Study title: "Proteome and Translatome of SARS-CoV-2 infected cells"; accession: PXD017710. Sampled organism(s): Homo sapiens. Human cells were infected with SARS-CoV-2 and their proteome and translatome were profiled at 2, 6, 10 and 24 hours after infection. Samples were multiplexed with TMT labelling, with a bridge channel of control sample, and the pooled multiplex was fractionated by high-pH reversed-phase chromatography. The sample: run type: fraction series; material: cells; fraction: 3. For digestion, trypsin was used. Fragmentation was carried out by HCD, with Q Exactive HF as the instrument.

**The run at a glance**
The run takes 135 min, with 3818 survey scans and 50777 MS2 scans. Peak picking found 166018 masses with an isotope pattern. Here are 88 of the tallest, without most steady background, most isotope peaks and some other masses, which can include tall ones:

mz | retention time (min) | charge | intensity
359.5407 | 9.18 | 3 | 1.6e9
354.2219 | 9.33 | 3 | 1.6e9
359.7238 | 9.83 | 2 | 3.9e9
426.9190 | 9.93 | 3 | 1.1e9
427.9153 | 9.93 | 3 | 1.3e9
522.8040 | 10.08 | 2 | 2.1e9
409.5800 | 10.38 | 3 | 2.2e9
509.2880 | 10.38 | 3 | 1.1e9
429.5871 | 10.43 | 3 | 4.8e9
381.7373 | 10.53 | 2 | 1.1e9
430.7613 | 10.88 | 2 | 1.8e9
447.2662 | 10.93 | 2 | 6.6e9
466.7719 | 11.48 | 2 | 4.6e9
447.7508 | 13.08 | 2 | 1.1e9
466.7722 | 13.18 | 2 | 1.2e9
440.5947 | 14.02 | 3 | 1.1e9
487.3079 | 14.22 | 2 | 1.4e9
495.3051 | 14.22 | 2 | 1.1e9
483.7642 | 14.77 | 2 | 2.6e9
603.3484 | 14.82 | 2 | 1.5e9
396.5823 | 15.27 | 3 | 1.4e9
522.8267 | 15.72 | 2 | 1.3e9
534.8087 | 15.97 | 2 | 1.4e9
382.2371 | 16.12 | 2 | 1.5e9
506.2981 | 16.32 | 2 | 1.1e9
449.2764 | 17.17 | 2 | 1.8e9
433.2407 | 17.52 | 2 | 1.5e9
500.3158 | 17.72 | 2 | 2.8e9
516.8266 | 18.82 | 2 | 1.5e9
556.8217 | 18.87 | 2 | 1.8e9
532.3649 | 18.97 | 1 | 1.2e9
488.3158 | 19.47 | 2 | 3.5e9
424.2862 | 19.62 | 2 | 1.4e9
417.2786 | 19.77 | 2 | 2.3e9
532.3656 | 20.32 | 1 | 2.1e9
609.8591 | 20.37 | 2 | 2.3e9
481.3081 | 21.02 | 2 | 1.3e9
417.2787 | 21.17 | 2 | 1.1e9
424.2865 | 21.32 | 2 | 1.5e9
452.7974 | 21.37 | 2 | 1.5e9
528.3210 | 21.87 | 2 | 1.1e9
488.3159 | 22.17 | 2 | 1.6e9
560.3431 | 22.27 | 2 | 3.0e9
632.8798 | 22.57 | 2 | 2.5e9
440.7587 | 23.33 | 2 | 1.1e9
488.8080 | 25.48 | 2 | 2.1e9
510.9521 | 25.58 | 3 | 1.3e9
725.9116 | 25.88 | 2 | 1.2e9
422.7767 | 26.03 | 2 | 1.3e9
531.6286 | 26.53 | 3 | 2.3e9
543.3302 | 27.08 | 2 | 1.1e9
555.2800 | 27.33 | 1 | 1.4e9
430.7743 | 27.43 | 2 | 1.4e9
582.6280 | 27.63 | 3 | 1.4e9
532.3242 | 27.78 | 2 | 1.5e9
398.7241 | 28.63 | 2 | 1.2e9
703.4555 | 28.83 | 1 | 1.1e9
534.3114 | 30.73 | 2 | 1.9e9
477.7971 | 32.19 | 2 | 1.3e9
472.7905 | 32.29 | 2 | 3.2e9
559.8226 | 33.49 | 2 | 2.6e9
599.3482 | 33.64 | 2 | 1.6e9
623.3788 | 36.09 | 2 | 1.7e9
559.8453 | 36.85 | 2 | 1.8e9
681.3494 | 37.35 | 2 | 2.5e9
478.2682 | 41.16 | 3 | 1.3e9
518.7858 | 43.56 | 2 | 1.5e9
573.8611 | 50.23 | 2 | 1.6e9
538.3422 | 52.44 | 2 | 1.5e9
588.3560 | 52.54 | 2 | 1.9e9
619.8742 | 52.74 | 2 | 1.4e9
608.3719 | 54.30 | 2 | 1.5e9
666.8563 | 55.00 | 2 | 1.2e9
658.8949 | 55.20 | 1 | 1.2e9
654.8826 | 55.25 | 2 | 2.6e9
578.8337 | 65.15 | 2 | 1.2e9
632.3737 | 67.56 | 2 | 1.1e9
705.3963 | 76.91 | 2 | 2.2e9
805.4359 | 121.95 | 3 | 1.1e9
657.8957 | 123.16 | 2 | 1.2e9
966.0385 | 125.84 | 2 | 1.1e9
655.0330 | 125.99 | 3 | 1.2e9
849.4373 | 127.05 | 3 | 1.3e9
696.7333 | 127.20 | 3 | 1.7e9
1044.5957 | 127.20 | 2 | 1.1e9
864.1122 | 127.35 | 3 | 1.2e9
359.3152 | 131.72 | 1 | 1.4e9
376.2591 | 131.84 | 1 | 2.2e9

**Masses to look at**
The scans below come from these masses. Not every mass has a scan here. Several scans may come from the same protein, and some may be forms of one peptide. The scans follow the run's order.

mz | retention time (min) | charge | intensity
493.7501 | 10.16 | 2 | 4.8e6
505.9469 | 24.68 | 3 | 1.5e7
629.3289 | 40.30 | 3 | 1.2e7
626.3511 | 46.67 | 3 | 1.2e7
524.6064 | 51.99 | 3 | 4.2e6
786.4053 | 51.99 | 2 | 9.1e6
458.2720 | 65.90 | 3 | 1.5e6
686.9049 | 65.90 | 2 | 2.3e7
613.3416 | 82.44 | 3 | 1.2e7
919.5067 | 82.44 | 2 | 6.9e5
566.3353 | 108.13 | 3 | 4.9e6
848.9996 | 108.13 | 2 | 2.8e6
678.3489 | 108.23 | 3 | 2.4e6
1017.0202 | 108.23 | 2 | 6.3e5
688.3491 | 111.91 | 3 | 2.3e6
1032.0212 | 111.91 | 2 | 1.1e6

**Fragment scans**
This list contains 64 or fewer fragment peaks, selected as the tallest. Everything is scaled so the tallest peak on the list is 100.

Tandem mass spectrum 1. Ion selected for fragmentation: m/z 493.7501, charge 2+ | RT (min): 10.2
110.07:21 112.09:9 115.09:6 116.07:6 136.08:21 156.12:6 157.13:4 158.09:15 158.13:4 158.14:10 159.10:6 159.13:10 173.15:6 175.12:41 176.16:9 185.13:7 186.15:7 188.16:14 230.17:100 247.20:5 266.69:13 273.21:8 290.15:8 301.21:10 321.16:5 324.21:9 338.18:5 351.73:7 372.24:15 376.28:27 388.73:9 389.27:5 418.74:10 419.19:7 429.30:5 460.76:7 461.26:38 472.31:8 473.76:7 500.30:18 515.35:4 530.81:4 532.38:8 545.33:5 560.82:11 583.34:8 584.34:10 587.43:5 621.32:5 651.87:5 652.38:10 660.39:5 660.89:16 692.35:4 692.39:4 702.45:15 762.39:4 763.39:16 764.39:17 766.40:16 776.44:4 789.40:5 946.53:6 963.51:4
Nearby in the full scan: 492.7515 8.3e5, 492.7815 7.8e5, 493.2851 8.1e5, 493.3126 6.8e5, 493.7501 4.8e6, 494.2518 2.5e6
Sequence: not identified

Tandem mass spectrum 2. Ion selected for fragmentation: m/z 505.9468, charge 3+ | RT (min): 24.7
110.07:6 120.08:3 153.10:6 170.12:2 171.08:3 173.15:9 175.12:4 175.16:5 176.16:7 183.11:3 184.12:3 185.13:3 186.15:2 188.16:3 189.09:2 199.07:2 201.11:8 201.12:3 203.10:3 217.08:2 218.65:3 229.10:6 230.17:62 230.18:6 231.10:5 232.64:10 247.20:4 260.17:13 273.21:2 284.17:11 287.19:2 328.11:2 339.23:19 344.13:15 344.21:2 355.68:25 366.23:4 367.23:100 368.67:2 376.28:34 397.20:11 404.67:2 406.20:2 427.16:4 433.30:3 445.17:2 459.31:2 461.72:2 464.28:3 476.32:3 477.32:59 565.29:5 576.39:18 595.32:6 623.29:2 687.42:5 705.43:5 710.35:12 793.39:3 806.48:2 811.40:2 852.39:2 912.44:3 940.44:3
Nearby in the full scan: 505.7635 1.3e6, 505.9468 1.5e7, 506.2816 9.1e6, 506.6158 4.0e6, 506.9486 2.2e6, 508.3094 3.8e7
Sequence: (tmt)-HPMDTEVTK(tmt)
Chance of being right: 99%
Assignments: [(110.07, "immonium H"), (183.11, "int(VT-H2O)"), (184.12, "b1²⁺"), (189.09, "int(DT-CO)"), (199.07, "int(DT-H2O)"), (201.11, "int(PM-CO)"), (201.12, "int(VT)"), (203.10, "int(TE-CO)"), (217.08, "int(DT)"), (229.10, "int(PM)"), (230.17, "tag ion"), (231.10, "int(TE)"), (232.64, "b2²⁺"), (339.23, "a1"), (344.13, "int(PMD)"), (344.21, "y4-H2O²⁺"), (355.68, "b4²⁺"), (367.23, "b1"), (376.28, "y1"), (397.20, "b5-H2O²⁺"), (406.20, "b5²⁺"), (445.17, "int(PMDT)"), (459.31, "y2-H2O"), (461.72, "b6-H2O²⁺"), (464.28, "b2"), (477.32, "y2"), (576.39, "y3"), (595.32, "b3"), (687.42, "y4-H2O"), (705.43, "y4"), (710.35, "b4"), (793.39, "b5-H2O"), (806.48, "y5"), (811.40, "b5"), (912.44, "a6"), (940.44, "b6")]

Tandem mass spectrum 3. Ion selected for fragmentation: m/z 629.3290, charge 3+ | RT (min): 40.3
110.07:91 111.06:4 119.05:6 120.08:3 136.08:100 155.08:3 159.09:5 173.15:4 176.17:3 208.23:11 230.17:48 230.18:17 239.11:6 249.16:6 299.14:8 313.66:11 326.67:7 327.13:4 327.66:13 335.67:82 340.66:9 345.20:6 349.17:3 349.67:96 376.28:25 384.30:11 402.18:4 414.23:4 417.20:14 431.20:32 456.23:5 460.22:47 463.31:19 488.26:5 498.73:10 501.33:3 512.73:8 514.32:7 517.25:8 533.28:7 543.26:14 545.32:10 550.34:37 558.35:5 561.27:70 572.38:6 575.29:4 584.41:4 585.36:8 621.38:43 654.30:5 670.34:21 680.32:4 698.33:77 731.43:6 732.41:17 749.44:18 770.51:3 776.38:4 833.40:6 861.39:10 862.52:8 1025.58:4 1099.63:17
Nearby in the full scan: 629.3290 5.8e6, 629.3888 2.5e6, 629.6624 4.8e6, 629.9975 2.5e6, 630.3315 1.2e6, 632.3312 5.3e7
Sequence: (tmt)-DDTHYYIQASSK(tmt)
Chance of being right: 99%
Assignments: [(110.07, "immonium H"), (136.08, "immonium Y"), (230.17, "tag ion"), (239.11, "int(TH)"), (299.14, "int(YY-CO)"), (327.13, "int(YY)"), (340.66, "b4-H2O²⁺"), (345.20, "b1"), (349.67, "b4²⁺"), (376.28, "y1"), (402.18, "int(THY)"), (431.20, "b5²⁺"), (460.22, "b2"), (463.31, "y2"), (512.73, "b6²⁺"), (533.28, "a3"), (543.26, "b3-H2O"), (550.34, "y3"), (561.27, "b3"), (621.38, "y4"), (670.34, "a4"), (680.32, "b4-H2O"), (698.33, "b4"), (731.43, "y5-H2O"), (732.41, "y5-NH3"), (749.44, "y5"), (833.40, "a5"), (861.39, "b5"), (862.52, "y6"), (1025.58, "y7")]

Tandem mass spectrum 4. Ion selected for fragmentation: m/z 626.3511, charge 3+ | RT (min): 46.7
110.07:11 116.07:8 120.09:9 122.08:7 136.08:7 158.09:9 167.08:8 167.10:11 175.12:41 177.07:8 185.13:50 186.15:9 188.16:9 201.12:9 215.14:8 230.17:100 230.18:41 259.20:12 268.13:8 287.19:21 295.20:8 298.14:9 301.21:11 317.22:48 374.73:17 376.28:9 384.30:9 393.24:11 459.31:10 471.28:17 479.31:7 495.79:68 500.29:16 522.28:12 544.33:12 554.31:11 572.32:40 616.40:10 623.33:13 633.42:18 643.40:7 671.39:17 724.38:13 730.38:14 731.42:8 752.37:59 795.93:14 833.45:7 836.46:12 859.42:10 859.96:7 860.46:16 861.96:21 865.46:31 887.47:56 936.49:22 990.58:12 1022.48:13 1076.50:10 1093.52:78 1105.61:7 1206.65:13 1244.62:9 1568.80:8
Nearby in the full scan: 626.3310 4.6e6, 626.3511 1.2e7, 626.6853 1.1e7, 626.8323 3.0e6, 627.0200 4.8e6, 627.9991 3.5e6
Sequence: (tmt)-GPSTVTDLEDTK(tmt)R
Chance of being right: 99%
Assignments: [(158.09, "y1-NH3"), (175.12, "y1"), (230.17, "tag ion"), (259.20, "a1"), (287.19, "b1"), (317.22, "y3²⁺"), (374.73, "y4²⁺"), (471.28, "b3"), (495.79, "y6²⁺"), (544.33, "a4"), (554.31, "b4-H2O"), (572.32, "b4"), (616.40, "y3-NH3"), (633.42, "y3"), (643.40, "a5"), (671.39, "b5"), (731.42, "y4-NH3"), (795.93, "y12²⁺"), (860.46, "y5-NH3"), (887.47, "b7"), (990.58, "y6"), (1105.61, "y7"), (1206.65, "y8"), (1244.62, "b10")]

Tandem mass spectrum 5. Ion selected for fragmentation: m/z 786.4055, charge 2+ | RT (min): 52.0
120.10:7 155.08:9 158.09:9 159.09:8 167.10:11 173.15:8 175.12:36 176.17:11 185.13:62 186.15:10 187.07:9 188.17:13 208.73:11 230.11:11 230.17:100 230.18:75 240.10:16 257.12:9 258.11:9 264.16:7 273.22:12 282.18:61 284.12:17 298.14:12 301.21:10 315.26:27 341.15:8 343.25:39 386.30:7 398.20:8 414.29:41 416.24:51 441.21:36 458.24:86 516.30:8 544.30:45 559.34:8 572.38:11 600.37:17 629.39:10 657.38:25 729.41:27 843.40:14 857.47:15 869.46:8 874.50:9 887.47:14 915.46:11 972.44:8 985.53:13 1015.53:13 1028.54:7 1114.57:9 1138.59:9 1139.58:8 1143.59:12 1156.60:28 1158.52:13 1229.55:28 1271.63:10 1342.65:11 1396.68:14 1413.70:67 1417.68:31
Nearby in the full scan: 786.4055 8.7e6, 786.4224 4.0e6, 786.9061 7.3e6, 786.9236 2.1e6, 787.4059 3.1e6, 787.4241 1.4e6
Sequence: (tmt)-LAWEQQEPGER
Chance of being right: 99%
Assignments: [(158.09, "y1-NH3"), (159.09, "immonium W"), (175.12, "y1"), (230.17, "tag ion"), (284.12, "int(EPG)"), (315.26, "a1"), (343.25, "b1"), (386.30, "a2"), (414.29, "b2"), (441.21, "y4-NH3"), (458.24, "y4"), (572.38, "a3"), (600.37, "b3"), (729.41, "b4"), (843.40, "y7"), (857.47, "b5"), (972.44, "y8"), (985.53, "b6"), (1114.57, "b7"), (1158.52, "y9"), (1229.55, "y10")]

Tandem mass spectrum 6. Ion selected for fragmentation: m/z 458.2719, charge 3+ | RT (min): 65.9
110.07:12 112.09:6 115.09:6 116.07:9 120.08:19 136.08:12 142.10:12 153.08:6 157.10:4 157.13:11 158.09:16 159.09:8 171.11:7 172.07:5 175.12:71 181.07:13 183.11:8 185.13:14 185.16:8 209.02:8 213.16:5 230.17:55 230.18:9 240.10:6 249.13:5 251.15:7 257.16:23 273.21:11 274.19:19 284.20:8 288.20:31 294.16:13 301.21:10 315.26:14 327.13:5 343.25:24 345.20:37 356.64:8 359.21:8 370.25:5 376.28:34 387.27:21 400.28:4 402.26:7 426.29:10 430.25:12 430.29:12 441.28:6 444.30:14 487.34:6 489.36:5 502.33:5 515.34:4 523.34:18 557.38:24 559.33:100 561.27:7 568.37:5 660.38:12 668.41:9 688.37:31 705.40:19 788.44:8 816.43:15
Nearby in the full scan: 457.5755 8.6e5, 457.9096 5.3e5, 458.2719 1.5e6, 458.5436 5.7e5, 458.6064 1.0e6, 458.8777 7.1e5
Sequence: (tmt)-LTDEQVALVR
Chance of being right: 99%
Assignments: [(112.09, "immonium R-NH3"), (157.13, "int(AL-CO)"), (158.09, "y1-NH3"), (171.11, "int(VA)"), (175.12, "y1"), (185.13, "int(AL)"), (185.16, "int(LV-CO)"), (213.16, "int(LV)"), (230.17, "tag ion"), (257.16, "y2-NH3"), (274.19, "y2"), (284.20, "int(VAL)"), (315.26, "a1"), (343.25, "b1"), (370.25, "y3-NH3"), (387.27, "y3"), (426.29, "b2-H2O"), (441.28, "y4-NH3"), (444.30, "b2"), (557.38, "y5"), (559.33, "b3"), (660.38, "a4"), (668.41, "y6-NH3"), (688.37, "b4"), (788.44, "a5"), (816.43, "b5")]

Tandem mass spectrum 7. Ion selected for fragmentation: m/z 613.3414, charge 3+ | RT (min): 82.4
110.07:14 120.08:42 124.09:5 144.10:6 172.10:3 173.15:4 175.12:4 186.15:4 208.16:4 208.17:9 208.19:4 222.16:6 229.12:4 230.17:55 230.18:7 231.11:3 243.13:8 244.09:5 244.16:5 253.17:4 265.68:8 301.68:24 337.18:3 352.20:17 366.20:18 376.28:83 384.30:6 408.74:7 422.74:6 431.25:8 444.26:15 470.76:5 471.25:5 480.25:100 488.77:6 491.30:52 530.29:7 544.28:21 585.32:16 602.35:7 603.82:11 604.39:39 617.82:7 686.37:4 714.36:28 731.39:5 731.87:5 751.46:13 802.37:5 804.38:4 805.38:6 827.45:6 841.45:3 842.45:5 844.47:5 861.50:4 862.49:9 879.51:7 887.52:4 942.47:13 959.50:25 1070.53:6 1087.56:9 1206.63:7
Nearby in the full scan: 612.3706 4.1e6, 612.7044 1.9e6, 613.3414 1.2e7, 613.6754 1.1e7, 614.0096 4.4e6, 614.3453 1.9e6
Sequence: (tmt)-TRDELDQFLDK(tmt)
Chance of being right: 99%
Assignments: [(120.08, "immonium F"), (229.12, "int(LD)"), (230.17, "tag ion"), (243.13, "int(EL)"), (244.09, "int(DQ)"), (244.16, "b2²⁺"), (301.68, "b3²⁺"), (366.20, "b4²⁺"), (376.28, "y1"), (422.74, "b5²⁺"), (431.25, "y5-H2O²⁺"), (471.25, "b6-H2O²⁺"), (480.25, "b6²⁺"), (488.77, "y6-H2O²⁺"), (491.30, "y2"), (544.28, "b7²⁺"), (585.32, "b3-NH3"), (602.35, "b3"), (604.39, "y3"), (617.82, "b8²⁺"), (714.36, "b4-NH3"), (731.39, "b4"), (731.87, "b10²⁺"), (751.46, "y4"), (827.45, "b5-NH3"), (844.47, "b5"), (861.50, "y5-H2O"), (862.49, "y5-NH3"), (879.51, "y5"), (942.47, "b6-NH3"), (959.50, "b6"), (1070.53, "b7-NH3"), (1087.56, "b7")]

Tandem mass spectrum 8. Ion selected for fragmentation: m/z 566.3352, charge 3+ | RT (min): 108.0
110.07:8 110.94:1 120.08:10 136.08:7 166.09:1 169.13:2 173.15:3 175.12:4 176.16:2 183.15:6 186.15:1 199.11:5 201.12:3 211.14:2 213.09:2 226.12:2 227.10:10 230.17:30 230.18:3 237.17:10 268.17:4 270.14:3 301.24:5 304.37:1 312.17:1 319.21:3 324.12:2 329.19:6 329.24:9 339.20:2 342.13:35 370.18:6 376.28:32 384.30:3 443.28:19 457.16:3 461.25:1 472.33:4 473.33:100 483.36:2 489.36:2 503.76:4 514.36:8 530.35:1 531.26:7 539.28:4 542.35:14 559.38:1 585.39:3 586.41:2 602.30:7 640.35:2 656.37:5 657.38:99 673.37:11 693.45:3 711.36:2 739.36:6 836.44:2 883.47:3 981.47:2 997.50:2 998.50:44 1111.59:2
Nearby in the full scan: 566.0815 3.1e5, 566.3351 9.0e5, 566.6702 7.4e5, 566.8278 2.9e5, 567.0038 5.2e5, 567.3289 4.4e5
Sequence: (tmt)-VNVDPEDLIPK(tmt)
Chance of being right: 99%
Assignments: [(183.15, "int(IP-CO)"), (199.11, "int(PE-CO)"), (211.14, "int(IP)"), (213.09, "int(DP)"), (227.10, "int(PE)"), (230.17, "tag ion"), (237.17, "y2²⁺"), (301.24, "a1"), (324.12, "int(DPE-H2O)"), (329.24, "b1"), (342.13, "int(DPE)"), (376.28, "y1"), (443.28, "b2"), (457.16, "int(DPED)"), (473.33, "y2"), (514.36, "a3"), (542.35, "b3"), (586.41, "y3"), (640.35, "b4-NH3"), (657.38, "b4"), (883.47, "b6"), (981.47, "b7-NH3"), (998.50, "b7"), (1111.59, "b8")]

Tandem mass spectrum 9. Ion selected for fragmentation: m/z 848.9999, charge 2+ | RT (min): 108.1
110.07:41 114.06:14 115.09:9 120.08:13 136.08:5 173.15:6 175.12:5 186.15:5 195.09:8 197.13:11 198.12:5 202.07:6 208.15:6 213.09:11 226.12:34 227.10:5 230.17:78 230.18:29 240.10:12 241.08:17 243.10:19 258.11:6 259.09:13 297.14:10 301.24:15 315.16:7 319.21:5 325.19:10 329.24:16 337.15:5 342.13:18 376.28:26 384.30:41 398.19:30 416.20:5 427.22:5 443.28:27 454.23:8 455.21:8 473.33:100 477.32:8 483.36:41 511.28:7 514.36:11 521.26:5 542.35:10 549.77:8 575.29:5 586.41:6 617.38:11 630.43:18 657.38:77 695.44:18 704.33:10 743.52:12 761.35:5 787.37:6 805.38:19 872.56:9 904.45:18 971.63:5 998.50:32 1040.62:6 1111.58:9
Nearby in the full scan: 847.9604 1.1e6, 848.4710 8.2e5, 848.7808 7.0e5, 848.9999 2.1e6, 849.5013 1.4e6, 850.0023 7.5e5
Same neutral mass as scan 8, at another charge and at about the same time. The peaks in common include that scan's b2, b3, b4, b7, b8, y1, y2 and y3.
Sequence: (tmt)-VNVDPEDLIPK(tmt)
Chance of being right: 99%
Assignments: [(230.17, "tag ion"), (301.24, "a1"), (329.24, "b1"), (342.13, "int(DPE)"), (376.28, "y1"), (443.28, "b2"), (455.21, "int(PEDL)"), (473.33, "y2"), (514.36, "a3"), (542.35, "b3"), (586.41, "y3"), (657.38, "b4"), (998.50, "b7"), (1040.62, "y7"), (1111.58, "b8")]

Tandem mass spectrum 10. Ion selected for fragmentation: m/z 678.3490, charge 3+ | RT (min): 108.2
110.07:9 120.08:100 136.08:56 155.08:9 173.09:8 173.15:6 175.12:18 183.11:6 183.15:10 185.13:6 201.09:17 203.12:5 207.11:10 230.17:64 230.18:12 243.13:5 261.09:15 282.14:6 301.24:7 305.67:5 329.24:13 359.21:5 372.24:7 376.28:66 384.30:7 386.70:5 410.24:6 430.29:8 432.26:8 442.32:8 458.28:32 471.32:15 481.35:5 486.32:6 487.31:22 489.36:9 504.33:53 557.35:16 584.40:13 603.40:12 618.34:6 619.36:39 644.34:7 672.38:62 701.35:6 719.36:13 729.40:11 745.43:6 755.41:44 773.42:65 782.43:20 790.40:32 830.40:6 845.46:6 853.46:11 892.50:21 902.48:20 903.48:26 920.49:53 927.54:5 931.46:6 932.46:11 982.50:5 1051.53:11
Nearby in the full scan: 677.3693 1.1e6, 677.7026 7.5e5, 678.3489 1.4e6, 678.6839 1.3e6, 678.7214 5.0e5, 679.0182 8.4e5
Sequence: (tmt)-VEVDTFMEAYDQK(tmt)
Chance of being right: 99%
Assignments: [(120.08, "immonium F"), (136.08, "immonium Y"), (173.09, "int(EA-CO)"), (201.09, "int(EA)"), (230.17, "tag ion"), (261.09, "int(ME)"), (301.24, "a1"), (329.24, "b1"), (376.28, "y1"), (430.29, "a2"), (458.28, "b2"), (486.32, "y2-H2O"), (487.31, "y2-NH3"), (504.33, "y2"), (557.35, "b3"), (619.36, "y3"), (672.38, "b4"), (745.43, "a5"), (755.41, "b5-H2O"), (773.42, "b5"), (782.43, "y4"), (853.46, "y5"), (892.50, "a6"), (902.48, "b6-H2O"), (920.49, "b6"), (982.50, "y6"), (1051.53, "b7")]

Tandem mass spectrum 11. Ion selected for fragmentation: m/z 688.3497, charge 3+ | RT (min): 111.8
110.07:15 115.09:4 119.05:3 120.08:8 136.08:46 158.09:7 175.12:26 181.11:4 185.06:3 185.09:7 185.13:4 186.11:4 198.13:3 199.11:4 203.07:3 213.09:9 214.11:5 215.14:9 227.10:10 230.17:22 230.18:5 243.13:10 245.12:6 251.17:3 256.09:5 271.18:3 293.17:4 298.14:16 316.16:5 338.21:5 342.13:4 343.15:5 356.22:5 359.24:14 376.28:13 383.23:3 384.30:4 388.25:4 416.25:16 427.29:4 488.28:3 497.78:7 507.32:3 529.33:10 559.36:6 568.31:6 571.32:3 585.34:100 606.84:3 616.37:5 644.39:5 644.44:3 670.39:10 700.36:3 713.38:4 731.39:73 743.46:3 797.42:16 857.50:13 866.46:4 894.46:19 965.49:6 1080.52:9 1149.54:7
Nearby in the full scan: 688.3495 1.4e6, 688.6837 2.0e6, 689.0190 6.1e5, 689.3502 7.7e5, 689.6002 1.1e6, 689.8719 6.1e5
Sequence: (tmt)-WISDYADSVPDPEALR
Chance of being right: 99%
Assignments: [(136.08, "immonium Y"), (158.09, "y1-NH3"), (175.12, "y1"), (185.06, "int(SD-H2O)"), (185.09, "int(PD-CO)"), (185.13, "int(AL)"), (199.11, "int(PE-CO)"), (203.07, "int(SD)"), (213.09, "int(PD)"), (227.10, "int(PE)"), (230.17, "tag ion"), (271.18, "y2-NH3"), (293.17, "y5²⁺"), (298.14, "int(PEA)"), (342.13, "int(DPE)"), (359.24, "y3"), (388.25, "a1"), (416.25, "b1"), (488.28, "y4"), (529.33, "b2"), (568.31, "y5-NH3"), (585.34, "y5"), (616.37, "b3"), (700.36, "y6"), (713.38, "b4-H2O"), (731.39, "b4"), (797.42, "y7"), (866.46, "a5"), (894.46, "b5"), (965.49, "b6"), (1080.52, "b7"), (1149.54, "b8-H2O")]

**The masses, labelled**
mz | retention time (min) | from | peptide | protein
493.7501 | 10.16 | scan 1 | unknown | -
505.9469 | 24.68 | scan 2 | (tmt)-HPMDTEVTK(tmt) | AP2A2
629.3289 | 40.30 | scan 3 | (tmt)-DDTHYYIQASSK(tmt) | PLEK2
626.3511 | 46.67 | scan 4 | (tmt)-GPSTVTDLEDTK(tmt)R | AP2A2
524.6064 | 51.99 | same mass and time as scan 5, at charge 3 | (tmt)-LAWEQQEPGER | BOP1
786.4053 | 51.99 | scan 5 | (tmt)-LAWEQQEPGER | BOP1
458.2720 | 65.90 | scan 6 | (tmt)-LTDEQVALVR | BOP1
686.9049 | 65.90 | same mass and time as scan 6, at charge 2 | (tmt)-LTDEQVALVR | BOP1
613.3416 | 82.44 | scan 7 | (tmt)-TRDELDQFLDK(tmt) | BOP1
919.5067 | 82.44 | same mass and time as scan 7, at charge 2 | (tmt)-TRDELDQFLDK(tmt) | BOP1
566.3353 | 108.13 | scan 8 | (tmt)-VNVDPEDLIPK(tmt) | BOP1
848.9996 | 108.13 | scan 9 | (tmt)-VNVDPEDLIPK(tmt) | BOP1
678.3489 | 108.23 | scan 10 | (tmt)-VEVDTFMEAYDQK(tmt) | RRP7A
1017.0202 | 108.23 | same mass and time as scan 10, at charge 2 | (tmt)-VEVDTFMEAYDQK(tmt) | RRP7A
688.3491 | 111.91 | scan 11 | (tmt)-WISDYADSVPDPEALR | RRP7A
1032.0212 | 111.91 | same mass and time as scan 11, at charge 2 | (tmt)-WISDYADSVPDPEALR | RRP7A

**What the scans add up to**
- Scans 2 and 4: 2 peptides of AP-2 complex subunit alpha-2 (AP2A2, O94973). These scans cover residues 620-632 and 859-867 of its 939 residues.
- Scans 5, 6, 7, 8 and 9: 4 peptides of Ribosome biogenesis protein BOP1 (BOP1, Q14137). These scans cover residues 165-175, 196-205, 328-338 and 381-391 of its 746 residues.
- Scans 10 and 11: 2 peptides of Ribosomal RNA-processing protein 7 homolog A (RRP7A, Q9Y3A4). These scans cover residues 155-183 of its 280 residues.